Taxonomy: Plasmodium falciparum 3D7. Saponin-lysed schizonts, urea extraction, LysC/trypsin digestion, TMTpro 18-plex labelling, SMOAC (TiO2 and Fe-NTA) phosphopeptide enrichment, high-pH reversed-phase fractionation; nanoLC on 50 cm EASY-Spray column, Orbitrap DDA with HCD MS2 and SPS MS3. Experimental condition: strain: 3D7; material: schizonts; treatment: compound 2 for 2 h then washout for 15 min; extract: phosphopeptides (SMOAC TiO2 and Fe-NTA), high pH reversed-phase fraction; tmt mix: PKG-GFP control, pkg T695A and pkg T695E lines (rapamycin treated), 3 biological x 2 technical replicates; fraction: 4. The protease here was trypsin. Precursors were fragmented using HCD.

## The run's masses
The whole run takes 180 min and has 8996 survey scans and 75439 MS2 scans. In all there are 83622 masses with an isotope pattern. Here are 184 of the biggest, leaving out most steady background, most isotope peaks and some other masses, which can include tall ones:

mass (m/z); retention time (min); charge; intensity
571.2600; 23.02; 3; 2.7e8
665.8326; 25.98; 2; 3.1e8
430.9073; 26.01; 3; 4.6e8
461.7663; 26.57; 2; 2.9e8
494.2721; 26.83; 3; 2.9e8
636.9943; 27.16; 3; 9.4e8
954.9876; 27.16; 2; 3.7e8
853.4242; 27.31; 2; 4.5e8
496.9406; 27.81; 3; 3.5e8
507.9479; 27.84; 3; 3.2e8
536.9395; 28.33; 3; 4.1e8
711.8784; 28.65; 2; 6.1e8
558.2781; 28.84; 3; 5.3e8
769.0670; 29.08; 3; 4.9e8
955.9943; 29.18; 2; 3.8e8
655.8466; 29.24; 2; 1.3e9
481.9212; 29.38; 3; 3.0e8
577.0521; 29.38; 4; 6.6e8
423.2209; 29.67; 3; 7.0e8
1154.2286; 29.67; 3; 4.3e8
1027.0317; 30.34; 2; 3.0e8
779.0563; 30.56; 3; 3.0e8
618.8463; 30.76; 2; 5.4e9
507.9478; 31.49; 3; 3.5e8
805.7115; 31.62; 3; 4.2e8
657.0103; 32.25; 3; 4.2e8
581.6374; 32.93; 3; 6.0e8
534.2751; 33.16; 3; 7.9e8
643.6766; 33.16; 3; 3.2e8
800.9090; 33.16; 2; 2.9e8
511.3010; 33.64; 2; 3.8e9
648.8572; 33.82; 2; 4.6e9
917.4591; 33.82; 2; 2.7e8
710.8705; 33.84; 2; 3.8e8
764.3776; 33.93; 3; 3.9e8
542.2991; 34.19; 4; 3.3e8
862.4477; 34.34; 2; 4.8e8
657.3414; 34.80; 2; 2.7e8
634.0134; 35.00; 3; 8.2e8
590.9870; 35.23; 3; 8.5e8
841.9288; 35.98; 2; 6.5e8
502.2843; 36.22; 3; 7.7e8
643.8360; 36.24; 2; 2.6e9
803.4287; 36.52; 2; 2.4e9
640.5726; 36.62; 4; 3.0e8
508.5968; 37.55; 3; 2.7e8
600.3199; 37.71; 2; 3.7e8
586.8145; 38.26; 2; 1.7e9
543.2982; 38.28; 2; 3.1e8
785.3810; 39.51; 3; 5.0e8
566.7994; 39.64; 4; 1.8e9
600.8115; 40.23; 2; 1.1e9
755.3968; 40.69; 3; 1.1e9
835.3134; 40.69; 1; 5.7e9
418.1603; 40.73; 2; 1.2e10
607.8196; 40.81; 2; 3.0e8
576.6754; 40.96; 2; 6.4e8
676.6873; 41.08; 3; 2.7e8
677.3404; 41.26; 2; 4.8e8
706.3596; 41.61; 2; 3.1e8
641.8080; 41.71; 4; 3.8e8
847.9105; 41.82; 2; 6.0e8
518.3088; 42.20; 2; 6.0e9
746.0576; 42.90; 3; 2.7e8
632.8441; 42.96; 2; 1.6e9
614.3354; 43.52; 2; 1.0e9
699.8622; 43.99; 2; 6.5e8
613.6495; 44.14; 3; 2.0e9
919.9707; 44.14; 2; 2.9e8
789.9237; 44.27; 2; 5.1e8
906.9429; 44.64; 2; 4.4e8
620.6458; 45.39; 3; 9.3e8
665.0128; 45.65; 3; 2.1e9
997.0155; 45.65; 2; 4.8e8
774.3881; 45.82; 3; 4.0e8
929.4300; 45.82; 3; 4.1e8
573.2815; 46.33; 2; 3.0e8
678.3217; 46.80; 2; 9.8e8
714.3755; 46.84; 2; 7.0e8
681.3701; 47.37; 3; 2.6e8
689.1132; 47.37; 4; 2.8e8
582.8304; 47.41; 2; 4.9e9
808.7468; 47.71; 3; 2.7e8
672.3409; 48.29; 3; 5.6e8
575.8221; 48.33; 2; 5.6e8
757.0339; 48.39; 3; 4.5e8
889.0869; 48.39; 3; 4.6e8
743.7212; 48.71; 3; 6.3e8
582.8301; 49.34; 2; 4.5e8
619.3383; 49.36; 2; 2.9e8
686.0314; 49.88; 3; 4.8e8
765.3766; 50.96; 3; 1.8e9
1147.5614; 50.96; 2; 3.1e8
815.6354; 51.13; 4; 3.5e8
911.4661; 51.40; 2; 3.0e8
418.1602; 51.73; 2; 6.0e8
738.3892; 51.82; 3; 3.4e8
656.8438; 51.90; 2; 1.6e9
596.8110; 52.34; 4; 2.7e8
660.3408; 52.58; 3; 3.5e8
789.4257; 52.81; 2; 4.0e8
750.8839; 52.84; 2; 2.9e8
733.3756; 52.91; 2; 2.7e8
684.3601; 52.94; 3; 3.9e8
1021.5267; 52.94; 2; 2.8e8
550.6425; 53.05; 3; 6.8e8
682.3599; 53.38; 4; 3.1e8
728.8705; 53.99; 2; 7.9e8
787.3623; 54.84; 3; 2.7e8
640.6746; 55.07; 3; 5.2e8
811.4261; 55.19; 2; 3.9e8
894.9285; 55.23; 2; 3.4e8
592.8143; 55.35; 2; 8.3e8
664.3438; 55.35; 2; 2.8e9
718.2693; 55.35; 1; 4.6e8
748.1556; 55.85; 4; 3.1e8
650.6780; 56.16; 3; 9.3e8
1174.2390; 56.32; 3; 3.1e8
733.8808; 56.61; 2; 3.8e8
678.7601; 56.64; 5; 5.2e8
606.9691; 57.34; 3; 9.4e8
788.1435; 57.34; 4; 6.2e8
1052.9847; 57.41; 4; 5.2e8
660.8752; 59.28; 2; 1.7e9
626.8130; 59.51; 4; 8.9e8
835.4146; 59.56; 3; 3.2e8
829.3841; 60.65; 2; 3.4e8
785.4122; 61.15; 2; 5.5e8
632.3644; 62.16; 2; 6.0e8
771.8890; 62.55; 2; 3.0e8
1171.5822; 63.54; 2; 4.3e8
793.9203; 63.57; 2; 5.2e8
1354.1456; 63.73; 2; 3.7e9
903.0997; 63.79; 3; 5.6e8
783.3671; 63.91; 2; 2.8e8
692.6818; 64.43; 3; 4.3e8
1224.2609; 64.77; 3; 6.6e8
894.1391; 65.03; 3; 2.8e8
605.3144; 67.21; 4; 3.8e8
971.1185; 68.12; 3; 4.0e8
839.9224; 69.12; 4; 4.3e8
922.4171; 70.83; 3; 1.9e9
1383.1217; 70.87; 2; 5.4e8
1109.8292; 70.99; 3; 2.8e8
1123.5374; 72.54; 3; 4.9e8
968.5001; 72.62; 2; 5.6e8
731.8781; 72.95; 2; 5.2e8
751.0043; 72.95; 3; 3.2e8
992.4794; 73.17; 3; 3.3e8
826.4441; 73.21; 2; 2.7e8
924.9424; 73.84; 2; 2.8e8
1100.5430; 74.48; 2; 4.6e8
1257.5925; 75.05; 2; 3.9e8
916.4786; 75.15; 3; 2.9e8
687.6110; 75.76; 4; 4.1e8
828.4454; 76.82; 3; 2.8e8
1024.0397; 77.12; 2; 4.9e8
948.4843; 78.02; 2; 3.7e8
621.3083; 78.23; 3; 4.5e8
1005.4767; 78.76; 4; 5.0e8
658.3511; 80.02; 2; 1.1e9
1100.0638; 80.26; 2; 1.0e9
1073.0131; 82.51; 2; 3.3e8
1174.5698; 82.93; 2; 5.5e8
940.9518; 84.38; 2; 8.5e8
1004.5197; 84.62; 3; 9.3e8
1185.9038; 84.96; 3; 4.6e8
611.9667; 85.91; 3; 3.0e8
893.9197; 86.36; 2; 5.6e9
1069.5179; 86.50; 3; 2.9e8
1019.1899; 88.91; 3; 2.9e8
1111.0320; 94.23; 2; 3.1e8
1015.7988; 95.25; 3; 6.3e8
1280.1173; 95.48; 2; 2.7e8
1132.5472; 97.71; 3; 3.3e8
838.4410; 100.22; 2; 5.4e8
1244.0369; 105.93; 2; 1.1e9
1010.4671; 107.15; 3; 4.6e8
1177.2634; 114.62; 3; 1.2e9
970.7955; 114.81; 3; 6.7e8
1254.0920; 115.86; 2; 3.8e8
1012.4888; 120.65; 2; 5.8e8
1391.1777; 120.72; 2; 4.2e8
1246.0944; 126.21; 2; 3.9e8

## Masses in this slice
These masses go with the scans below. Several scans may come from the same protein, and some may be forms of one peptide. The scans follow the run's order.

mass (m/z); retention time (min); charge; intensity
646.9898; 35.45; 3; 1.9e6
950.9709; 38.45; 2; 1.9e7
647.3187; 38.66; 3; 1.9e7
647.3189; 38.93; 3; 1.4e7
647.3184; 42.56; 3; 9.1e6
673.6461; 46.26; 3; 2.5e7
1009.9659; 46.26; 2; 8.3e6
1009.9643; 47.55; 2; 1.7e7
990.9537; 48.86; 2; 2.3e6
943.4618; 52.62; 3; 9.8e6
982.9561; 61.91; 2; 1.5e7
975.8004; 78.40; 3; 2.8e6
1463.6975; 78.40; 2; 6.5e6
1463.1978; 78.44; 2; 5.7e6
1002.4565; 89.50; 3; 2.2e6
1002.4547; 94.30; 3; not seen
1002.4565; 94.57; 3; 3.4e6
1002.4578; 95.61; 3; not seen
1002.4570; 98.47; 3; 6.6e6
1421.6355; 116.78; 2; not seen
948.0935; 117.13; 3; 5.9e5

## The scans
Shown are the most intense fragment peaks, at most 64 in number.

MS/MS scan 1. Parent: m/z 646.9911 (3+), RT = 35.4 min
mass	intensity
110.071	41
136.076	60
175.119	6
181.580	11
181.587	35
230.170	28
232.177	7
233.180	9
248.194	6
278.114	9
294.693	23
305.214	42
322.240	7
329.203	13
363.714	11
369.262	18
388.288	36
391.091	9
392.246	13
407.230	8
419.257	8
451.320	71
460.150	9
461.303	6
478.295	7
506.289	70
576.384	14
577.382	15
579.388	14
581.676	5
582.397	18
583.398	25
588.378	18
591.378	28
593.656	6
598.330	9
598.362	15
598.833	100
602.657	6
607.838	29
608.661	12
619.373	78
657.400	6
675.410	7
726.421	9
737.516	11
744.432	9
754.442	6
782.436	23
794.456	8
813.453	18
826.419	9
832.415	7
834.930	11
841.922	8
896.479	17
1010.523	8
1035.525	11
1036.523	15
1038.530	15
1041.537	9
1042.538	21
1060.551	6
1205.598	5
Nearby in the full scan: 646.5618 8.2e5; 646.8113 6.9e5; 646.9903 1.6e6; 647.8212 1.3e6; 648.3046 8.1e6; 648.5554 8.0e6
Candidate sequences:
#1 (+304.21)-SNIYNNSS(+79.97)SHK(+304.21), probability 50%
#2 (+304.21)-SNIYNNSSS(+79.97)HK(+304.21), probability 35%
#3 (+304.21)-SNIYNNS(+79.97)SSHK(+304.21), probability 15%
Too few site-determining ions to place the modification firmly.
From: Uncharacterized protein (PF3D7_0822900, Q8IB63)
Annotated peaks (best match): 451.320 y1, 588.378 y2, 294.693 y2++, 675.410 y3, 392.246 b1, 506.289 b2, 619.373 b3, 782.436 b4, 896.479 b5, 1010.523 b6, 657.400 y3-H2O, 329.203 y3-H2O++, 744.432 y4-H3PO4, 478.295 a2, 591.378 a3, 754.442 a4, 278.114 YN internal, 110.071 imm(H), 136.076 imm(Y), 305.214 tag ion

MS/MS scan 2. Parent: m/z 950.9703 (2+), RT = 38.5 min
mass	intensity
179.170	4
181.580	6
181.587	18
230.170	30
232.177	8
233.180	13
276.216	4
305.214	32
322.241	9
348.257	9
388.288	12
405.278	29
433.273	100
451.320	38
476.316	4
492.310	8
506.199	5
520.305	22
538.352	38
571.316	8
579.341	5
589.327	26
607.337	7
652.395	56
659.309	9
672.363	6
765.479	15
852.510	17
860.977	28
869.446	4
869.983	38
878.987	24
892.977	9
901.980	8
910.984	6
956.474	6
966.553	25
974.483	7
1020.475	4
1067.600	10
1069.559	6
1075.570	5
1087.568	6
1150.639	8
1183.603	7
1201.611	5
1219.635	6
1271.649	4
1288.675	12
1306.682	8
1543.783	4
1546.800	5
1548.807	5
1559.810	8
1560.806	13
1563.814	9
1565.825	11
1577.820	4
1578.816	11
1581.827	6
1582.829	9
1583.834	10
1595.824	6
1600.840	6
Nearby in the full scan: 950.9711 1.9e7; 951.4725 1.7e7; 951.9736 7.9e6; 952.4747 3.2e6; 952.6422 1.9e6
Candidate sequences:
#1 (+304.21)-QSS(+79.97)M(+15.99)TNSINSK(+304.21), probability 75%
#2 (+304.21)-QSSM(+15.99)T(+79.97)NSINSK(+304.21), probability 20%
Too few site-determining ions to place the modification firmly.
From: Uncharacterized protein (PF3D7_0822900, Q8IB63)
Annotated peaks (best match): 451.320 y1, 538.352 y2, 652.395 y3, 765.479 y4, 852.510 y5, 966.553 y6, 1067.600 y7, 433.273 b1, 520.305 b2, 1150.639 y8-CH4SO, 589.327 b3-H3PO4, 405.278 a1, 492.310 a2, 659.309 a3, 901.980 p-H3PO4++, 305.214 tag ion

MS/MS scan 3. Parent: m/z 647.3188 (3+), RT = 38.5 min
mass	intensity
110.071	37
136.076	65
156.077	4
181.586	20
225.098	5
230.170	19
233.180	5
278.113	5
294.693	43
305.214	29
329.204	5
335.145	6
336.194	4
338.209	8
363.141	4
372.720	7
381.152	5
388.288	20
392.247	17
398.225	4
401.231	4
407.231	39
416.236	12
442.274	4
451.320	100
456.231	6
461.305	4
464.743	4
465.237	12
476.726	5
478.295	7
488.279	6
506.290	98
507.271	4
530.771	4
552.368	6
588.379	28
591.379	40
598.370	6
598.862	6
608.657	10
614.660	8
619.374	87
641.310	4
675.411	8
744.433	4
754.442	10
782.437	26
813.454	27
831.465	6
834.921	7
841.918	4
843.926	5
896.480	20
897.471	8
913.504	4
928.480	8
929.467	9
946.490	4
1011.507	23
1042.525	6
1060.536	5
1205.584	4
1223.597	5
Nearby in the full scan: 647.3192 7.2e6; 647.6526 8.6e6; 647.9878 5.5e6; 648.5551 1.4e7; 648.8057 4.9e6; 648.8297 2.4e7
Candidate sequences:
#1 (+304.21)-SNIYNNSS(+79.97)SHK(+304.21) isolated at M+1, probability 35%
From: Uncharacterized protein (PF3D7_0822900, Q8IB63), if the peptide is right
Annotated peaks: 451.320 y1, 588.379 y2, 294.693 y2++, 675.411 y3, 338.209 y3++, 392.247 b1, 506.290 b2, 619.374 b3, 782.437 b4, 896.480 b5, 329.204 y3-H2O++, 744.433 y4-H3PO4, 372.720 y4-H3PO4++, 831.465 y5-H3PO4, 416.236 y5-H3PO4++, 488.279 b2-H2O, 478.295 a2, 591.379 a3, 754.442 a4, 641.310 p-NH3+++, 225.098 SH internal, 278.113 YN internal, 110.071 imm(H), 136.076 imm(Y), 305.214 tag ion

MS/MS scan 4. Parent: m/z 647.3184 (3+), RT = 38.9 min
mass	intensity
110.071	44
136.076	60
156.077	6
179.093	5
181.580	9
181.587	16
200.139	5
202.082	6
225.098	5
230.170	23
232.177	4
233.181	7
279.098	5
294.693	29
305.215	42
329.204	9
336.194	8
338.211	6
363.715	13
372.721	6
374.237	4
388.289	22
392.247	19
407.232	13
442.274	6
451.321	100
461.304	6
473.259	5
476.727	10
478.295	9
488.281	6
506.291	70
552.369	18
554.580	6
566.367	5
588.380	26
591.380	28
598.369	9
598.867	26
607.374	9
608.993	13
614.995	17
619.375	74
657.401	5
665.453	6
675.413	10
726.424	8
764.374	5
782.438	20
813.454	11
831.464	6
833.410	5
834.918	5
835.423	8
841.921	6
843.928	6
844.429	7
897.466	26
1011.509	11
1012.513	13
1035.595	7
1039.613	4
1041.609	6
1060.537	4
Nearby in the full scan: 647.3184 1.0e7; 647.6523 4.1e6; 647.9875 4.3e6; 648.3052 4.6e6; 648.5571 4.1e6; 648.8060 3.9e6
Candidate sequences:
#1 (+304.21)-SNIYN(+0.98)NS(+79.97)SSHK(+304.21), probability 90%
From: Uncharacterized protein (PF3D7_0822900, Q8IB63)
Annotated peaks: 451.321 y1, 588.380 y2, 294.693 y2++, 675.413 y3, 338.211 y3++, 392.247 b1, 506.291 b2, 619.375 b3, 782.438 b4, 897.466 b5, 1011.509 b6, 657.401 y3-H2O, 329.204 y3-H2O++, 372.721 y4-H2O++, 831.464 y5-H3PO4, 473.259 y6-H3PO4++, 1060.537 y7-H3PO4, 488.281 b2-H2O, 478.295 a2, 591.380 a3, 225.098 SH internal, 279.098 YN(+0.98) internal, 110.071 imm(H), 136.076 imm(Y), 305.215 tag ion, 1012.513 b6 M+1

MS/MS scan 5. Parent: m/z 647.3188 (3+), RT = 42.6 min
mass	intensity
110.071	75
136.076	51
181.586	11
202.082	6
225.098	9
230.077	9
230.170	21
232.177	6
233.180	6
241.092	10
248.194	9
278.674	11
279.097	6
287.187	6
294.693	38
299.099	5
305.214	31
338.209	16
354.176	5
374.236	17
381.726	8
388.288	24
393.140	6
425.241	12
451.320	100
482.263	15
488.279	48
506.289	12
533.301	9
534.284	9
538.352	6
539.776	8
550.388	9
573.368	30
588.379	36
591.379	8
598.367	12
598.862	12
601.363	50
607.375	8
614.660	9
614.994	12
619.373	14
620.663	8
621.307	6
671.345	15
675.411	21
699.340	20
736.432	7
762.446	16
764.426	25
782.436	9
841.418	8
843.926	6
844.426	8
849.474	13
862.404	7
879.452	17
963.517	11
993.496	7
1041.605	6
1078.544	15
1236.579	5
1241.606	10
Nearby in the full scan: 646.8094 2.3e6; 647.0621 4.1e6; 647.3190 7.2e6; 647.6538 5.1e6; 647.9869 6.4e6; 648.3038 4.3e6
Candidate sequences:
#1 (+304.21)-S(+79.97)NIYNNSSSHK(+304.21) isolated at M+1, probability 80%
#2 (+304.21)-SNIY(+79.97)N(+0.98)NSSSHK(+304.21), probability 10%
From: Uncharacterized protein (PF3D7_0822900, Q8IB63)
Annotated peaks (best match): 451.320 y1, 588.379 y2, 294.693 y2++, 675.411 y3, 338.209 y3++, 762.446 y4, 381.726 y4++, 849.474 y5, 425.241 y5++, 963.517 y6, 482.263 y6++, 699.340 b3, 862.404 b4, 488.279 b2-H3PO4, 601.363 b3-H3PO4, 764.426 b4-H3PO4, 671.345 a3, 202.082 NS internal, 225.098 SH internal, 110.071 imm(H), 136.076 imm(Y), 305.214 tag ion

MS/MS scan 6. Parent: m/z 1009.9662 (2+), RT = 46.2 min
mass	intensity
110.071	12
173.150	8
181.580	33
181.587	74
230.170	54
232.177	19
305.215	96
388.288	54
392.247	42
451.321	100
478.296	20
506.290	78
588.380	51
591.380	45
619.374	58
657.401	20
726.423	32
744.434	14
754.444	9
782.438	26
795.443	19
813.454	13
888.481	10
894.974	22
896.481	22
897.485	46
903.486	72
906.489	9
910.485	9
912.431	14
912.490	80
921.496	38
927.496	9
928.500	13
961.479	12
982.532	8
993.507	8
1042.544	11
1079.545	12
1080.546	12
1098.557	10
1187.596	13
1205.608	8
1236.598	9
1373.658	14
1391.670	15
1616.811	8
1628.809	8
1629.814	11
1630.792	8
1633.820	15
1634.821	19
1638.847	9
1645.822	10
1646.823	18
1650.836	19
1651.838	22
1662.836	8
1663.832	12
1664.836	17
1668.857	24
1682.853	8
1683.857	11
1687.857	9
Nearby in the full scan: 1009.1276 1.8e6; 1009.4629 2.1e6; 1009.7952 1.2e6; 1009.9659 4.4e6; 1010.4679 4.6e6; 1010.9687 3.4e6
Relative to scan 4, the neutral mass is about 78.98 Da heavier. Shared peaks include that scan's b1, b2, b3, b4, y1 and y2.
Candidate sequences:
#1 (+304.21)-SNIYNNS(+79.97)SS(+79.97)HK(+304.21), probability 90%
#2 (+304.21)-SNIYNNS(+79.97)S(+79.97)SHK(+304.21), probability 10%
Too few site-determining ions to place the modification firmly.
From: Uncharacterized protein (PF3D7_0822900, Q8IB63)
Annotated peaks (best match): 451.321 y1, 588.380 y2, 392.247 b1, 506.290 b2, 619.374 b3, 782.438 b4, 896.481 b5, 657.401 y3-H3PO4, 744.434 y4-H3PO4, 993.507 b6-NH3, 1079.545 b7-H3PO4, 478.296 a2, 591.380 a3, 754.444 a4, 110.071 imm(H), 305.215 tag ion, 1080.546 b7-H3PO4 M+1

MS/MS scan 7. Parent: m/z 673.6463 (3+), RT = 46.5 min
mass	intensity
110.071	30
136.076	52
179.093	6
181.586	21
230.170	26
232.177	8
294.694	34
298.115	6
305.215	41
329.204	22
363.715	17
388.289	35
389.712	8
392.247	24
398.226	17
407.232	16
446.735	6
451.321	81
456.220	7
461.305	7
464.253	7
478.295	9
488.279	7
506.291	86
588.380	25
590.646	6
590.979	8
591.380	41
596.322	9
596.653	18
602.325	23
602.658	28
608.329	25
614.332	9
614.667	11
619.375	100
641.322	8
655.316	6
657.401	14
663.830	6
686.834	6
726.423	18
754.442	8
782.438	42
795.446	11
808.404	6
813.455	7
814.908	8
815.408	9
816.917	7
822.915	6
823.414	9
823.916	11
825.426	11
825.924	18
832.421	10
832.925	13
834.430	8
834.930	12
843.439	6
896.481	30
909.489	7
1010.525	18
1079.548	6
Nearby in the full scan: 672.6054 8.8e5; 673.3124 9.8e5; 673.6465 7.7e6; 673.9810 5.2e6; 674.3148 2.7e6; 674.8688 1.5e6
The same neutral mass as scan 6, in a different charge state and at about the same time. A modification may sit on another residue here, which would move the fragments between the two sites. Recurring here: that scan's b1, b2, b3, b4, b5, y1 and y2.
Candidate sequences:
#1 (+304.21)-SNIYNNSS(+79.97)S(+79.97)HK(+304.21), probability 70%
#2 (+304.21)-SNIYNNS(+79.97)SS(+79.97)HK(+304.21), probability 30%
Too few site-determining ions to place the modification firmly.
From: Uncharacterized protein (PF3D7_0822900, Q8IB63)
Annotated peaks (best match): 451.321 y1, 588.380 y2, 294.694 y2++, 392.247 b1, 506.291 b2, 619.375 b3, 782.438 b4, 896.481 b5, 1010.525 b6, 657.401 y3-H3PO4, 329.204 y3-H3PO4++, 456.220 y5-H3PO4++, 488.279 b2-H2O, 1079.548 b7-H2O, 478.295 a2, 591.380 a3, 754.442 a4, 110.071 imm(H), 136.076 imm(Y), 305.215 tag ion

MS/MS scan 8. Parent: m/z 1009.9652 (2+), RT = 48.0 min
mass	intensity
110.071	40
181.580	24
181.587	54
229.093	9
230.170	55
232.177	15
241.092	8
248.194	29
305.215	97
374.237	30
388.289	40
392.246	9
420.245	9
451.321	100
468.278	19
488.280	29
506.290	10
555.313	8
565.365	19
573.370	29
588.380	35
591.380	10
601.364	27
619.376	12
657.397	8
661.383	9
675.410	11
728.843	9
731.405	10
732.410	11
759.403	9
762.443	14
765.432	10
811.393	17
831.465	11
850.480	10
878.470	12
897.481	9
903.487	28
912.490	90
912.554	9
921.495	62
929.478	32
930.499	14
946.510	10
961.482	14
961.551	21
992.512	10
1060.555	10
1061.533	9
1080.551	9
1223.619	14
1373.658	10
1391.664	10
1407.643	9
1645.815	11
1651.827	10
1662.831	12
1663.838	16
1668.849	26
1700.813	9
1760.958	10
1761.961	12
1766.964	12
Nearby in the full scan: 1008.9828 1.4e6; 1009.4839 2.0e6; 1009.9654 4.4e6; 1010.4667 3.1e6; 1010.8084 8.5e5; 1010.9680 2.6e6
Compared with scan 4, this peptide measures about 78.98 Da heavier. The peaks in common include scan 4's y1, y2 and y3.
Candidate sequences:
#1 (+304.21)-S(+79.97)NIYNNS(+79.97)SSHK(+304.21), probability 80%
#2 (+304.21)-SNIY(+79.97)NNS(+79.97)SSHK(+304.21), probability 15%
Too few site-determining ions to place the modification firmly.
From: Uncharacterized protein (PF3D7_0822900, Q8IB63)
Annotated peaks (best match): 451.321 y1, 588.380 y2, 675.410 y3, 762.443 y4, 657.397 y3-H2O, 831.465 y5-H3PO4, 488.280 b2-H3PO4, 601.364 b3-H3PO4, 878.470 b5-H3PO4, 992.512 b6-H3PO4, 110.071 imm(H), 305.215 tag ion

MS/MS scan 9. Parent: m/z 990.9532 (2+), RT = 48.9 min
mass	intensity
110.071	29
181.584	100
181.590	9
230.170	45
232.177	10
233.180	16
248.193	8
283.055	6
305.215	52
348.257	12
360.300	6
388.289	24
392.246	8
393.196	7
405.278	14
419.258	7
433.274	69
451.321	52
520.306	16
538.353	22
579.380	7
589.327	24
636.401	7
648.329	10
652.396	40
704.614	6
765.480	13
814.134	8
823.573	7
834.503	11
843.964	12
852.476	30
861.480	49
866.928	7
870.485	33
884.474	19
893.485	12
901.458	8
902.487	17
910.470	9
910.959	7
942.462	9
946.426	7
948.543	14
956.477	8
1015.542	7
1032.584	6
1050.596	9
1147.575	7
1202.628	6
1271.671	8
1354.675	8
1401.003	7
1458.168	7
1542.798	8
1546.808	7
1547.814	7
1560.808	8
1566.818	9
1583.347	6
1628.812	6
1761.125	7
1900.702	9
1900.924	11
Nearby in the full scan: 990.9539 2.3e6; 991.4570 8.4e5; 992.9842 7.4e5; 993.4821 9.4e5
Candidate sequences:
#1 (+304.21)-QSS(+79.97)M(+15.99)TNS(+79.97)INSK(+304.21), probability 95%
From: Uncharacterized protein (PF3D7_0822900, Q8IB63)
Annotated peaks: 451.321 y1, 538.353 y2, 652.396 y3, 765.480 y4, 1147.575 y7, 433.274 b1, 520.306 b2, 834.503 y5-H3PO4, 948.543 y6-H3PO4, 589.327 b3-H3PO4, 405.278 a1, 305.215 tag ion

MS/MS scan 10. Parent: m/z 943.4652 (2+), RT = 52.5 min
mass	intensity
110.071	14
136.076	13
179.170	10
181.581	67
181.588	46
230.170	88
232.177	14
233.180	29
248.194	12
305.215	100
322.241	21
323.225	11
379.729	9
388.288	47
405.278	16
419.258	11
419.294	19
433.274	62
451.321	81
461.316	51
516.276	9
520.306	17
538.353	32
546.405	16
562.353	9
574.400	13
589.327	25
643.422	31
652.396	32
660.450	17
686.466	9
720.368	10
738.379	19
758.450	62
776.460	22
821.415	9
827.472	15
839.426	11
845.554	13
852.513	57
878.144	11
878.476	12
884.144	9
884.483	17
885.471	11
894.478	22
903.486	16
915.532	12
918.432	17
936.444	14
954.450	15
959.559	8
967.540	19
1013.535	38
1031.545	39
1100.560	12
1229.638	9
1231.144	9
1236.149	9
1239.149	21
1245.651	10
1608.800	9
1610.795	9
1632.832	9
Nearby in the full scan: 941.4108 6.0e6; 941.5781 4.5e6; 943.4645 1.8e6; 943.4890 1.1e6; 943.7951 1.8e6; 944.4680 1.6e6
Compared with scan 9, this peptide measures about 94.98 Da lighter. Shared peaks include scan 9's b1, b2, y1, y2 and y3.
Candidate sequences:
#1 (+304.21)-QSSMT(+79.97)N(+0.98)SINSK(+304.21), probability 90%
From: Uncharacterized protein (PF3D7_0822900, Q8IB63)
Annotated peaks: 451.321 y1, 538.353 y2, 652.396 y3, 852.513 y5, 967.540 y6, 433.274 b1, 520.306 b2, 738.379 b4, 589.327 b3-H2O, 720.368 b4-H2O, 821.415 b5-H3PO4, 936.444 b6-H3PO4, 405.278 a1, 894.478 p-H3PO4++, 305.215 tag ion

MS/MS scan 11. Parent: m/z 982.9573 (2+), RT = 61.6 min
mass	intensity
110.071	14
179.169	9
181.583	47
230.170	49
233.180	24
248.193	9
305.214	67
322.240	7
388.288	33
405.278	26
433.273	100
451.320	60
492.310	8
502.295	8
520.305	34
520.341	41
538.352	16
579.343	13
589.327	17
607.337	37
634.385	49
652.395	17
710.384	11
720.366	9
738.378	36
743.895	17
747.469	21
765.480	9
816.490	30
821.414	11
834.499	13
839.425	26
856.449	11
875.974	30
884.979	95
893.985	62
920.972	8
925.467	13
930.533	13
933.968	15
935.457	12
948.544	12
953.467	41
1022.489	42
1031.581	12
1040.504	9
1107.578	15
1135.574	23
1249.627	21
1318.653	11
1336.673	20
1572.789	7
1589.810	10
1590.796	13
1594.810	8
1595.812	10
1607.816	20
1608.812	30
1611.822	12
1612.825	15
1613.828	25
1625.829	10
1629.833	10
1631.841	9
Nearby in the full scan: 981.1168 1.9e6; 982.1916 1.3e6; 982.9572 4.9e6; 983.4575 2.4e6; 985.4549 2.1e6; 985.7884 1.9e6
Compared with scan 9, this peptide measures about 15.99 Da lighter. The peaks in common include scan 9's b1, b2 and y1.
Candidate sequences:
#1 (+304.21)-QSSMTNS(+79.97)INS(+79.97)K(+304.21), probability 65%
#2 (+304.21)-QSSMT(+79.97)NSINS(+79.97)K(+304.21), probability 35%
Too few site-determining ions to place the modification firmly.
From: Uncharacterized protein (PF3D7_0822900, Q8IB63)
Annotated peaks (best match): 451.320 y1, 433.273 b1, 520.305 b2, 607.337 b3, 738.378 b4, 839.425 b5, 953.467 b6, 520.341 y2-H3PO4, 634.385 y3-H3PO4, 747.469 y4-H3PO4, 502.295 b2-H2O, 589.327 b3-H2O, 720.366 b4-H2O, 821.414 b5-H2O, 935.457 b6-H2O, 1022.489 b7-H3PO4, 1135.574 b8-H3PO4, 1249.627 b9-H3PO4, 405.278 a1, 492.310 a2, 579.343 a3, 710.384 a4, 933.968 p-H3PO4++, 305.214 tag ion

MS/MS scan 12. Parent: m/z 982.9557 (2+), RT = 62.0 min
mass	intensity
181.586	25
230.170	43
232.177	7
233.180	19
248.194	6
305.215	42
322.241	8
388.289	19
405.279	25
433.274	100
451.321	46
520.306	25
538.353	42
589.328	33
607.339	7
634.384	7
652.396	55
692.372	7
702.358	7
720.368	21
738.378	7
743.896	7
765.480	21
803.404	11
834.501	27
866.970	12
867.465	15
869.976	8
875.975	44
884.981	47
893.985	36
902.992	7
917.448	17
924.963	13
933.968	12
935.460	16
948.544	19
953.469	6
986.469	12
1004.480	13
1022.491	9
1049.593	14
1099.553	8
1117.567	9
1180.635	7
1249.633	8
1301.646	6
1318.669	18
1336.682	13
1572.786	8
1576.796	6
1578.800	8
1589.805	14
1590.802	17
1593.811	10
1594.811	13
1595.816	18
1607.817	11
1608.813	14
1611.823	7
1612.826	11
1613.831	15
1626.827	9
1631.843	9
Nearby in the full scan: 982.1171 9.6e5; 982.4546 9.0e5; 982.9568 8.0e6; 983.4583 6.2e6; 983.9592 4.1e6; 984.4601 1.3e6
Against scan 9, this peptide measures about 16.00 Da lighter. The peaks in common include that scan's b1, b2, y1, y2, y3 and y4.
Candidate sequences:
#1 (+304.21)-QSS(+79.97)MTNS(+79.97)INSK(+304.21), probability 80%
#2 (+304.21)-QSSMT(+79.97)NS(+79.97)INSK(+304.21), probability 20%
Too few site-determining ions to place the modification firmly.
From: Uncharacterized protein (PF3D7_0822900, Q8IB63)
Annotated peaks (best match): 451.321 y1, 538.353 y2, 652.396 y3, 765.480 y4, 433.274 b1, 520.306 b2, 634.384 y3-H2O, 834.501 y5-H3PO4, 948.544 y6-H3PO4, 1049.593 y7-H3PO4, 1180.635 y8-H3PO4, 589.328 b3-H3PO4, 720.368 b4-H3PO4, 935.460 b6-H3PO4, 405.279 a1, 933.968 p-H3PO4++, 305.215 tag ion

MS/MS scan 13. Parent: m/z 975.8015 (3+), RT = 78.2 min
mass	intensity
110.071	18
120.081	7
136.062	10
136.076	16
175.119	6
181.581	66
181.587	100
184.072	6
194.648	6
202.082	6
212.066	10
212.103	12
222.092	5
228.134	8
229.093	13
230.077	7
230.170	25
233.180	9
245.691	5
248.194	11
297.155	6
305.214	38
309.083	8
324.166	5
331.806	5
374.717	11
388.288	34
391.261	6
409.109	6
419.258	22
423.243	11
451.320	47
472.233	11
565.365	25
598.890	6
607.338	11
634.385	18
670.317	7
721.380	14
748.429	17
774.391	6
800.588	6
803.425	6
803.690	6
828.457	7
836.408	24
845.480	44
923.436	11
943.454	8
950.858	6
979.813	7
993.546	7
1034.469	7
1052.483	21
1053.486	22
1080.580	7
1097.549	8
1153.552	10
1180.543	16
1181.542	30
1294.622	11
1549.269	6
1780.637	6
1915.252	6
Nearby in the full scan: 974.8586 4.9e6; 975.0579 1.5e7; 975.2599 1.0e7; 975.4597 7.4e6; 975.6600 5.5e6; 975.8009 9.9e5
Candidate sequences:
#1 (+304.21)-NTSNDSEQINNNLSFPNS(+79.97)NK(+304.21), probability 99%
From: Uncharacterized protein (PF3D7_0822900, Q8IB63)
Annotated peaks: 451.320 y1, 565.365 y2, 943.454 y5, 472.233 y5++, 419.258 b1, 607.338 b3, 721.380 b4, 836.408 b5, 923.436 b6, 1052.483 b7, 1180.543 b8, 634.385 y3-H3PO4, 748.429 y4-H3PO4, 374.717 y4-H3PO4++, 845.480 y5-H3PO4, 423.243 y5-H3PO4++, 1034.469 b7-H2O, 391.261 a1, 120.081 imm(F), 305.214 tag ion, 1053.486 b7 M+1

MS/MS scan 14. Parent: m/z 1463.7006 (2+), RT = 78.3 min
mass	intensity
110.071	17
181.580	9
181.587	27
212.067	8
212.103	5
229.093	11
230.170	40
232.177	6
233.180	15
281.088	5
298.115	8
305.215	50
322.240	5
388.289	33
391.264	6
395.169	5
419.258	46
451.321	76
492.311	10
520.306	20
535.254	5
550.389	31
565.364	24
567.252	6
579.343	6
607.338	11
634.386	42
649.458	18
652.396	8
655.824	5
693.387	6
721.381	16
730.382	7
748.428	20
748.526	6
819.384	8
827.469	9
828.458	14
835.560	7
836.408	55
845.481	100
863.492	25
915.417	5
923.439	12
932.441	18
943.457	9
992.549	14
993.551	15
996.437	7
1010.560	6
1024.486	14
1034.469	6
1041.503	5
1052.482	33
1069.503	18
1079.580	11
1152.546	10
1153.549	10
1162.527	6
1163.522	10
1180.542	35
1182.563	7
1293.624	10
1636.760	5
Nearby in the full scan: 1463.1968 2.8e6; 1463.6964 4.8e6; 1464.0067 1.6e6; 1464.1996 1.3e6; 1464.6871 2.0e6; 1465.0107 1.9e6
Candidate sequences:
#1 (+304.21)-NTSNDSEQINNNLSFPNS(+79.97)NK(+304.21) isolated at M+1, probability 95%
From: Uncharacterized protein (PF3D7_0822900, Q8IB63)
Annotated peaks: 451.321 y1, 565.364 y2, 943.457 y5, 419.258 b1, 520.306 b2, 607.338 b3, 721.381 b4, 836.408 b5, 923.439 b6, 1052.482 b7, 1180.542 b8, 1293.624 b9, 634.386 y3-H3PO4, 748.428 y4-H3PO4, 845.481 y5-H3PO4, 992.549 y6-H3PO4, 1079.580 y7-H3PO4, 819.384 b5-NH3, 1034.469 b7-H2O, 1162.527 b8-H2O, 1163.522 b8-NH3, 391.264 a1, 492.311 a2, 579.343 a3, 693.387 a4, 1024.486 a7, 1152.546 a8, 212.103 PN internal, 229.093 NN internal, 305.215 tag ion, 993.551 y6-H3PO4 M+1, 1153.549 a8 M+1

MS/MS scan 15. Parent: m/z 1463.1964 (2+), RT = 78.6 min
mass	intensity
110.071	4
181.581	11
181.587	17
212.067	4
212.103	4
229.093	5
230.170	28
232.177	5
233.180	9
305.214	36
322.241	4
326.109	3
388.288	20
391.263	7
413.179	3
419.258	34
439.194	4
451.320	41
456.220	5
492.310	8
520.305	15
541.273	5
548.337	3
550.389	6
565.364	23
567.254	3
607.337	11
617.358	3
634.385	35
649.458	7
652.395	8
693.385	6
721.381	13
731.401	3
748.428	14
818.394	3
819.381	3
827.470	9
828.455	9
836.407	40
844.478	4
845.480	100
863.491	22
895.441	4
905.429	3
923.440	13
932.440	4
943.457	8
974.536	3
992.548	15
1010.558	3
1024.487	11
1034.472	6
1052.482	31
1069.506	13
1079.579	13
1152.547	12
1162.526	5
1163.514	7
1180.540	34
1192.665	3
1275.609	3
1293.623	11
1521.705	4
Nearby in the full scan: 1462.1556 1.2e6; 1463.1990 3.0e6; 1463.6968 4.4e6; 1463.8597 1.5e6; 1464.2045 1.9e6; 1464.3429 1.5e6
The same neutral mass as scan 13, in a different charge state and at about the same time. Recurring here: that scan's b4, b5, b6, b7, b8, y1, y2 and y5.
Candidate sequences:
#1 (+304.21)-NTSNDSEQINNNLSFPNS(+79.97)NK(+304.21), probability 95%
From: Uncharacterized protein (PF3D7_0822900, Q8IB63)
Annotated peaks: 451.320 y1, 565.364 y2, 943.457 y5, 419.258 b1, 520.305 b2, 607.337 b3, 721.381 b4, 836.407 b5, 923.440 b6, 1052.482 b7, 1180.540 b8, 1293.623 b9, 1521.705 b11, 548.337 y2-NH3, 634.385 y3-H3PO4, 748.428 y4-H3PO4, 845.480 y5-H3PO4, 992.548 y6-H3PO4, 1079.579 y7-H3PO4, 1192.665 y8-H3PO4, 818.394 b5-H2O, 819.381 b5-NH3, 905.429 b6-H2O, 1034.472 b7-H2O, 1162.526 b8-H2O, 1163.514 b8-NH3, 1275.609 b9-H2O, 391.263 a1, 492.310 a2, 693.385 a4, 895.441 a6, 1024.487 a7, 1152.547 a8, 212.103 PN internal, 229.093 NN internal, 456.220 INNN internal, 305.214 tag ion

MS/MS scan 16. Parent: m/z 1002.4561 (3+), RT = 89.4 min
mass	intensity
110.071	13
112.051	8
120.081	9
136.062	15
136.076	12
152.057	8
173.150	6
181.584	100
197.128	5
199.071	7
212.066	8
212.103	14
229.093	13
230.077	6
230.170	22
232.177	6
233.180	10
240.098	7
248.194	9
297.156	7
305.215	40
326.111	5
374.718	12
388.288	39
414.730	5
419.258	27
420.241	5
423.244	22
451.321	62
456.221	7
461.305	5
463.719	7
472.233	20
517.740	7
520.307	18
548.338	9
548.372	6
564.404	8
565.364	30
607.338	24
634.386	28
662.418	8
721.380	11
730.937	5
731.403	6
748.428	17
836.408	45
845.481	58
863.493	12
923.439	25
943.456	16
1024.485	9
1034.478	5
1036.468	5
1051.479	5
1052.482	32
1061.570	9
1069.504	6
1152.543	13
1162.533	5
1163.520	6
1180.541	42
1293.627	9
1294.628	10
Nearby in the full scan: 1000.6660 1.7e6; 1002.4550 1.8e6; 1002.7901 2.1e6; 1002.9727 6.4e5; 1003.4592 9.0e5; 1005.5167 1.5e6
Compared with scan 13, this peptide measures about 79.96 Da heavier. Shared peaks include scan 13's b5, b6, b7, b8, y1, y2, y5 and y5++.
Candidate sequences:
#1 (+304.21)-NTSNDSEQINNNLS(+79.97)FPNS(+79.97)NK(+304.21), probability 99%
From: Uncharacterized protein (PF3D7_0822900, Q8IB63)
Annotated peaks: 451.321 y1, 565.364 y2, 943.456 y5, 472.233 y5++, 419.258 b1, 520.307 b2, 607.338 b3, 721.380 b4, 836.408 b5, 923.439 b6, 1052.482 b7, 1180.541 b8, 1293.627 b9, 548.338 y2-NH3, 634.386 y3-H3PO4, 748.428 y4-H3PO4, 374.718 y4-H3PO4++, 845.481 y5-H3PO4, 423.244 y5-H3PO4++, 463.719 y5-NH3++, 1034.478 b7-H2O, 1162.533 b8-H2O, 1163.520 b8-NH3, 1024.485 a7, 1152.543 a8, 212.103 PN internal, 229.093 NN internal, 230.077 ND internal, 456.221 INNN internal, 120.081 imm(F), 305.215 tag ion, 1294.628 b9 M+1

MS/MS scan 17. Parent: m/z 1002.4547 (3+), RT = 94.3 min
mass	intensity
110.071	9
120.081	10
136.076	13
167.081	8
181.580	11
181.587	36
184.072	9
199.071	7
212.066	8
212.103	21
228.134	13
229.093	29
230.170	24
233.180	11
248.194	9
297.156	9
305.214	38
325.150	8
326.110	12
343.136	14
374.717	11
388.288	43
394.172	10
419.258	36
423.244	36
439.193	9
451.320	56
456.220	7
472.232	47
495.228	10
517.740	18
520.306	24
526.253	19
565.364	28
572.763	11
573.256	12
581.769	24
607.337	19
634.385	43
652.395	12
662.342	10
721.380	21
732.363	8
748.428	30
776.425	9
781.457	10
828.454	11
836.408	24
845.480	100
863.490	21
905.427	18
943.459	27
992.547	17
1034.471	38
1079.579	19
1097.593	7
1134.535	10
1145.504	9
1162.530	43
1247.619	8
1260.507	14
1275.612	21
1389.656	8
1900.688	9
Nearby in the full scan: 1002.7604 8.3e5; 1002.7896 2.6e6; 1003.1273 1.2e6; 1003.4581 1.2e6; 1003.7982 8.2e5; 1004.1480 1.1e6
The same precursor as scan 16, but 5 min later. A modification may sit on another residue here, which would move the fragments between the two sites. Shared peaks include scan 16's b2, b3, b4, b5, y1, y2, y5 and y5++.
Candidate sequences:
#1 (+304.21)-NTSNDS(+79.97)EQINNNLSFPNS(+79.97)NK(+304.21), probability 99%
From: Uncharacterized protein (PF3D7_0822900, Q8IB63)
Annotated peaks: 451.320 y1, 565.364 y2, 732.363 y3, 943.459 y5, 472.232 y5++, 419.258 b1, 520.306 b2, 607.337 b3, 721.380 b4, 836.408 b5, 1260.507 b8, 634.385 y3-H3PO4, 748.428 y4-H3PO4, 374.717 y4-H3PO4++, 845.480 y5-H3PO4, 423.244 y5-H3PO4++, 992.547 y6-H3PO4, 1079.579 y7-H3PO4, 905.427 b6-H3PO4, 1034.471 b7-H3PO4, 1162.530 b8-H3PO4, 1275.612 b9-H3PO4, 1389.656 b10-H3PO4, 212.103 PN internal, 228.134 IN internal, 229.093 NN internal, 343.136 NNN internal, 456.220 INNN internal, 120.081 imm(F), 305.214 tag ion

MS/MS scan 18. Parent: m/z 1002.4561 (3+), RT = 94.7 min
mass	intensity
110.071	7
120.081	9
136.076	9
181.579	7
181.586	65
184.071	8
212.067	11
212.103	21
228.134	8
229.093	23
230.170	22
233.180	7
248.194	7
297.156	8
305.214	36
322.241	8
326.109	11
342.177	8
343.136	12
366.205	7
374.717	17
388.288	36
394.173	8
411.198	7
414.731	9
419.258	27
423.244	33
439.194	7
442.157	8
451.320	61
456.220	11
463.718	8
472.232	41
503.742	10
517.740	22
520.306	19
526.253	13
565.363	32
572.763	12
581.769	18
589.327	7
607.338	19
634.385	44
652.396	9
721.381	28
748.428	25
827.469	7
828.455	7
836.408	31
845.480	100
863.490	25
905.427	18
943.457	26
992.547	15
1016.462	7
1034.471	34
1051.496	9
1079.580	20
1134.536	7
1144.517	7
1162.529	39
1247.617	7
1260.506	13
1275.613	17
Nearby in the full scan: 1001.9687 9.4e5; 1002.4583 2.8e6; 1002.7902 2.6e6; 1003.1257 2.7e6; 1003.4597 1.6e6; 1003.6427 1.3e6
The same precursor as scan 16, but 5 min later. A modification may sit on another residue here, which would move the fragments between the two sites. Recurring here: that scan's b2, b3, b4, b5, y1, y2, y5 and y5++.
Candidate sequences:
#1 (+304.21)-NTSNDS(+79.97)EQINNNLSFPNS(+79.97)NK(+304.21), probability 99%
From: Uncharacterized protein (PF3D7_0822900, Q8IB63)
Annotated peaks: 451.320 y1, 565.363 y2, 943.457 y5, 472.232 y5++, 419.258 b1, 520.306 b2, 607.338 b3, 721.381 b4, 836.408 b5, 1260.506 b8, 634.385 y3-H3PO4, 748.428 y4-H3PO4, 374.717 y4-H3PO4++, 845.480 y5-H3PO4, 423.244 y5-H3PO4++, 463.718 y5-NH3++, 992.547 y6-H3PO4, 1079.580 y7-H3PO4, 589.327 b3-H2O, 905.427 b6-H3PO4, 1034.471 b7-H3PO4, 1162.529 b8-H3PO4, 1275.613 b9-H3PO4, 212.103 PN internal, 228.134 IN internal, 229.093 NN internal, 342.177 INN internal, 343.136 NNN internal, 456.220 INNN internal, 120.081 imm(F), 305.214 tag ion

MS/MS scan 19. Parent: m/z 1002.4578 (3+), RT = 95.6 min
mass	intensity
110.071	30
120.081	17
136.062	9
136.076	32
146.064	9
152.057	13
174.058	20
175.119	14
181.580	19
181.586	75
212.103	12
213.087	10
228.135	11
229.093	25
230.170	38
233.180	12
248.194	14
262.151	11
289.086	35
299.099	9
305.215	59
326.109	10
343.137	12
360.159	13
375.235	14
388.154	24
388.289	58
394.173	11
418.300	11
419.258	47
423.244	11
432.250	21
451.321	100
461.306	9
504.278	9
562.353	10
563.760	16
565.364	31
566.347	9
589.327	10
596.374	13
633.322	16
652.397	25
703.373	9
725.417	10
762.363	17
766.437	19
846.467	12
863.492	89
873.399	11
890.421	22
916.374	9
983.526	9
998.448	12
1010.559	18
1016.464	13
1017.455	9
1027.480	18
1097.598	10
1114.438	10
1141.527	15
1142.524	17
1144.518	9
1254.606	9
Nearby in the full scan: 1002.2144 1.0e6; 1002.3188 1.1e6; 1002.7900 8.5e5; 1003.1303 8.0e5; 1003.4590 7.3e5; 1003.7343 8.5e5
Same precursor as scan 16, but 6 min later. A modification may sit on another residue here, which would move the fragments between the two sites. The peaks in common include that scan's b1, y1 and y2.
Candidate sequences:
#1 (+304.21)-NTS(+79.97)NDS(+79.97)EQINNNLSFPNSNK(+304.21), probability 75%
#2 (+304.21)-NT(+79.97)SNDS(+79.97)EQINNNLSFPNSNK(+304.21), probability 20%
Too few site-determining ions to place the modification firmly.
From: Uncharacterized protein (PF3D7_0822900, Q8IB63)
Annotated peaks (best match): 451.321 y1, 565.364 y2, 652.397 y3, 766.437 y4, 863.492 y5, 432.250 y5++, 1010.559 y6, 1097.598 y7, 419.258 b1, 916.374 b5, 846.467 y5-NH3, 423.244 y5-H2O++, 589.327 b3-H3PO4, 703.373 b4-H3PO4, 1114.438 b7-H3PO4, 343.137 NNN internal, 120.081 imm(F), 305.215 tag ion

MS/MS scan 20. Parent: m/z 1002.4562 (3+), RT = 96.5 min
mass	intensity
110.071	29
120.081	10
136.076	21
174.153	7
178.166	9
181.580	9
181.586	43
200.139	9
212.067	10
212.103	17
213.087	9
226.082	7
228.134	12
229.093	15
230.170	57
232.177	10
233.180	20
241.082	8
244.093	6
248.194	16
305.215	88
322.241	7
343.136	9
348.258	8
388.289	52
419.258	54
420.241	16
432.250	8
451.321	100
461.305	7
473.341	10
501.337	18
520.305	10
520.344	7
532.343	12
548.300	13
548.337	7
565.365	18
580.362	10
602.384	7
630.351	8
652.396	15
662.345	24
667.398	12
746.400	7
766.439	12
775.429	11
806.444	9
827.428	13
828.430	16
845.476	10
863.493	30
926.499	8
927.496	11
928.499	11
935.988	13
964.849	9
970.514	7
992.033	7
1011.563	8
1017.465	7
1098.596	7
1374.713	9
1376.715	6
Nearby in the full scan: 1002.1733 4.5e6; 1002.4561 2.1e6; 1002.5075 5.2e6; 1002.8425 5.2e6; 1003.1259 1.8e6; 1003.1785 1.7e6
Same precursor as scan 16, but 7 min later. A modification may sit on another residue here, which would move the fragments between the two sites. The peaks in common include that scan's b1, b2, y1 and y2.
Candidate sequences:
#1 (+304.21)-NTS(+79.97)NDS(+79.97)EQINNNLSFPNSNK(+304.21), probability 50%
#2 (+304.21)-NTSNDS(+79.97)EQINNNLS(+79.97)FPNSNK(+304.21), probability 25%
#3 (+304.21)-NTS(+79.97)NDSEQINNNLS(+79.97)FPNSNK(+304.21), probability 10%
Too few site-determining ions to place the modification firmly.
From: Uncharacterized protein (PF3D7_0822900, Q8IB63)
Annotated peaks (best match): 451.321 y1, 565.365 y2, 652.396 y3, 766.439 y4, 863.493 y5, 432.250 y5++, 419.258 b1, 520.305 b2, 548.337 y2-NH3, 845.476 y5-H2O, 343.136 NNN internal, 120.081 imm(F), 305.215 tag ion

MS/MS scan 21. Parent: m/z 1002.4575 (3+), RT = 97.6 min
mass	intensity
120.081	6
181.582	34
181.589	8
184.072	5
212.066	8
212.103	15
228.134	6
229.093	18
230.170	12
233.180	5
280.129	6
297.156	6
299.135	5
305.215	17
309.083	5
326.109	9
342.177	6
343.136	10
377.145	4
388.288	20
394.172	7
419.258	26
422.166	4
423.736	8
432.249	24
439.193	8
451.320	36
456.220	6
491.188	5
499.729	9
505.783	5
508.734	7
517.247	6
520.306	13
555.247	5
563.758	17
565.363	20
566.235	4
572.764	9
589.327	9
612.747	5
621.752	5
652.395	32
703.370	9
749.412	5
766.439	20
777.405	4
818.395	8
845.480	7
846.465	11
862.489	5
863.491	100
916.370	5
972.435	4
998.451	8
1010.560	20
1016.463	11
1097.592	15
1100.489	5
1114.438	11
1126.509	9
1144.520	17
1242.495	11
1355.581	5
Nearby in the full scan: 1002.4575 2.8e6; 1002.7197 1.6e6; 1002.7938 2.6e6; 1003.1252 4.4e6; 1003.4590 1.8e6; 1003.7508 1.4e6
Same precursor as scan 16, but 8 min later. A modification may sit on another residue here, which would move the fragments between the two sites. Recurring here: scan 16's b1, b2, y1 and y2.
Candidate sequences:
#1 (+304.21)-NTS(+79.97)NDS(+79.97)EQINNNLSFPNSNK(+304.21), probability 98%
From: Uncharacterized protein (PF3D7_0822900, Q8IB63)
Annotated peaks: 451.320 y1, 565.363 y2, 652.395 y3, 766.439 y4, 863.491 y5, 432.249 y5++, 1010.560 y6, 505.783 y6++, 1097.592 y7, 419.258 b1, 520.306 b2, 916.370 b5, 749.412 y4-NH3, 845.480 y5-H2O, 846.465 y5-NH3, 423.736 y5-NH3++, 589.327 b3-H3PO4, 703.370 b4-H3PO4, 818.395 b5-H3PO4, 1114.438 b7-H3PO4, 1242.495 b8-H3PO4, 1355.581 b9-H3PO4, 212.103 PN internal, 228.134 IN internal, 229.093 NN internal, 299.135 PNS internal, 342.177 INN internal, 343.136 NNN internal, 456.220 INNN internal, 120.081 imm(F), 305.215 tag ion

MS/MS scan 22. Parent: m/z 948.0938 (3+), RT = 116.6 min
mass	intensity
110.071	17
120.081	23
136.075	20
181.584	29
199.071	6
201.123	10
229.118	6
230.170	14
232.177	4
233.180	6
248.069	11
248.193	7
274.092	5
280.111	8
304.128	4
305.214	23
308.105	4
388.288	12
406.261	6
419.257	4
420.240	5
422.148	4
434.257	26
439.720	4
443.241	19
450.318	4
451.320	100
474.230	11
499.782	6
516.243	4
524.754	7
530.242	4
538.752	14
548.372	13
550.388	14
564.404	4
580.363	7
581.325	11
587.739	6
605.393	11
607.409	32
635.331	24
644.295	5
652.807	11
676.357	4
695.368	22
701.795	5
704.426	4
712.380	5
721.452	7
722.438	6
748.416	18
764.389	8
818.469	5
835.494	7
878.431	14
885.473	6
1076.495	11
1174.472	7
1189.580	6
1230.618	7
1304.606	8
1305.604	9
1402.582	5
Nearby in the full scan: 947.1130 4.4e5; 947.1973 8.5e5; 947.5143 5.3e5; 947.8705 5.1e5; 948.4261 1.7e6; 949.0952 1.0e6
Candidate sequences:
#1 (+304.21)-EFNS(+79.97)NS(+79.97)EIDISC(+57.02)FNNGVK(+304.21), probability 99%
From: Uncharacterized protein (PF3D7_0822900, Q8IB63)
Annotated peaks: 451.320 y1, 550.388 y2, 607.409 y3, 721.452 y4, 835.494 y5, 434.257 b1, 581.325 b2, 695.368 b3, 704.426 y4-NH3, 818.469 y5-NH3, 764.389 b4-H3PO4, 878.431 b5-H3PO4, 1174.472 b7-H3PO4, 1402.582 b9-H3PO4, 406.261 a1, 201.123 IS internal, 229.118 ID internal, 248.069 SC(+57.02) internal, 280.111 C(+57.02)F-CO internal, 308.105 C(+57.02)F internal, 422.148 C(+57.02)FN internal, 120.081 imm(F), 305.214 tag ion

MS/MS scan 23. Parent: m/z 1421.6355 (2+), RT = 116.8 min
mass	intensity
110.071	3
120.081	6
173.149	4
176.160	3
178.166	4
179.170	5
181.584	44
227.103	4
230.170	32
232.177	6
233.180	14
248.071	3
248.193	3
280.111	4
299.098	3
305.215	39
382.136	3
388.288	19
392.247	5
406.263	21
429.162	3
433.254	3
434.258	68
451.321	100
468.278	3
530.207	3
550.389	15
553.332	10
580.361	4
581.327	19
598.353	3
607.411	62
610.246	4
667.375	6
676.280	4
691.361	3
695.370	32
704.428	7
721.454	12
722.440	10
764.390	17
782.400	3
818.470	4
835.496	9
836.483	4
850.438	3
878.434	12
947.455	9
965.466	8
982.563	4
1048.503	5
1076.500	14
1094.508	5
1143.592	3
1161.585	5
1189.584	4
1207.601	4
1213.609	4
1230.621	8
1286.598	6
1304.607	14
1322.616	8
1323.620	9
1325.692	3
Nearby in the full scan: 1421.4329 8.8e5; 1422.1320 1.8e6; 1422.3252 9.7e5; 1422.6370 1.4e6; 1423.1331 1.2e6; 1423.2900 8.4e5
The same neutral mass as scan 22, in a different charge state and at about the same time. A modification may sit on another residue here, which would move the fragments between the two sites. The peaks in common include scan 22's b1, b2, b3, y1, y2, y3, y4 and y5.
Candidate sequences:
#1 (+304.21)-EFNSNS(+79.97)EIDIS(+79.97)C(+57.02)FNNGVK(+304.21), probability 90%
#2 (+304.21)-EFNS(+79.97)NSEIDIS(+79.97)C(+57.02)FNNGVK(+304.21), probability 10%
Too few site-determining ions to place the modification firmly.
From: Uncharacterized protein (PF3D7_0822900, Q8IB63)
Annotated peaks (best match): 451.321 y1, 550.389 y2, 607.411 y3, 721.454 y4, 835.496 y5, 982.563 y6, 434.258 b1, 581.327 b2, 695.370 b3, 782.400 b4, 704.428 y4-NH3, 818.470 y5-NH3, 764.390 b4-H2O, 878.434 b5-H2O, 965.466 b6-H3PO4, 1094.508 b7-H3PO4, 1207.601 b8-H3PO4, 1322.616 b9-H3PO4, 406.263 a1, 553.332 a2, 667.375 a3, 120.081 imm(F), 305.215 tag ion, 1323.620 b9-H3PO4 M+1

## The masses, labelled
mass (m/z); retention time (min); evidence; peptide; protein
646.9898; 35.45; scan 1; (+304.21)-SNIYNNSS(+79.97)SHK(+304.21) (site uncertain); Uncharacterized protein (Q8IB63)
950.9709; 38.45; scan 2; (+304.21)-QSS(+79.97)M(+15.99)TNSINSK(+304.21) (site uncertain); Uncharacterized protein (Q8IB63)
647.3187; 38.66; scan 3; (+304.21)-SNIYNNSS(+79.97)SHK(+304.21) isolated at M+1 (only a guess); Uncharacterized protein (Q8IB63), if the peptide is right
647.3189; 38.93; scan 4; (+304.21)-SNIYN(+0.98)NS(+79.97)SSHK(+304.21); Uncharacterized protein (Q8IB63)
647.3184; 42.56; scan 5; (+304.21)-S(+79.97)NIYNNSSSHK(+304.21) isolated at M+1 (modification uncertain); Uncharacterized protein (Q8IB63)
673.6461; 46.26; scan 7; (+304.21)-SNIYNNSS(+79.97)S(+79.97)HK(+304.21) (site uncertain); Uncharacterized protein (Q8IB63)
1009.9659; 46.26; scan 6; (+304.21)-SNIYNNS(+79.97)SS(+79.97)HK(+304.21) (site uncertain); Uncharacterized protein (Q8IB63)
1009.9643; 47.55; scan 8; (+304.21)-S(+79.97)NIYNNS(+79.97)SSHK(+304.21) (site uncertain); Uncharacterized protein (Q8IB63)
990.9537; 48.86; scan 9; (+304.21)-QSS(+79.97)M(+15.99)TNS(+79.97)INSK(+304.21); Uncharacterized protein (Q8IB63)
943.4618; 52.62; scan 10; (+304.21)-QSSMT(+79.97)N(+0.98)SINSK(+304.21); Uncharacterized protein (Q8IB63)
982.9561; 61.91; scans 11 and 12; (+304.21)-QSS(+79.97)MTNS(+79.97)INSK(+304.21) (site uncertain); Uncharacterized protein (Q8IB63)
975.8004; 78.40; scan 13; (+304.21)-NTSNDSEQINNNLSFPNS(+79.97)NK(+304.21); Uncharacterized protein (Q8IB63)
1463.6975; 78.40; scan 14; (+304.21)-NTSNDSEQINNNLSFPNS(+79.97)NK(+304.21) isolated at M+1; Uncharacterized protein (Q8IB63)
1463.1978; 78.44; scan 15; (+304.21)-NTSNDSEQINNNLSFPNS(+79.97)NK(+304.21); Uncharacterized protein (Q8IB63)
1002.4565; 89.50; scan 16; (+304.21)-NTSNDSEQINNNLS(+79.97)FPNS(+79.97)NK(+304.21); Uncharacterized protein (Q8IB63)
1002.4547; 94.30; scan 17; (+304.21)-NTSNDS(+79.97)EQINNNLSFPNS(+79.97)NK(+304.21); Uncharacterized protein (Q8IB63)
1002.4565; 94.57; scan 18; (+304.21)-NTSNDS(+79.97)EQINNNLSFPNS(+79.97)NK(+304.21); Uncharacterized protein (Q8IB63)
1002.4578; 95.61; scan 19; (+304.21)-NTS(+79.97)NDS(+79.97)EQINNNLSFPNSNK(+304.21) (site uncertain); Uncharacterized protein (Q8IB63)
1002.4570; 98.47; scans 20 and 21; (+304.21)-NTS(+79.97)NDS(+79.97)EQINNNLSFPNSNK(+304.21); Uncharacterized protein (Q8IB63)
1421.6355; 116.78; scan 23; (+304.21)-EFNSNS(+79.97)EIDIS(+79.97)C(+57.02)FNNGVK(+304.21) (site uncertain); Uncharacterized protein (Q8IB63)
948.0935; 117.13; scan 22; (+304.21)-EFNS(+79.97)NS(+79.97)EIDISC(+57.02)FNNGVK(+304.21); Uncharacterized protein (Q8IB63)

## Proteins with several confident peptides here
- Scans 1, 2, 4, 5, 6, 7, 8, 9, 10, 11, 12, 13, 14, 15, 16, 17, 18, 19, 20, 21, 22 and 23: 4 peptides of Uncharacterized protein (PF3D7_0822900, Q8IB63). These scans cover residues 985-1006 and 1015-1052 of its 1176 residues. Scan 3 may belong here too.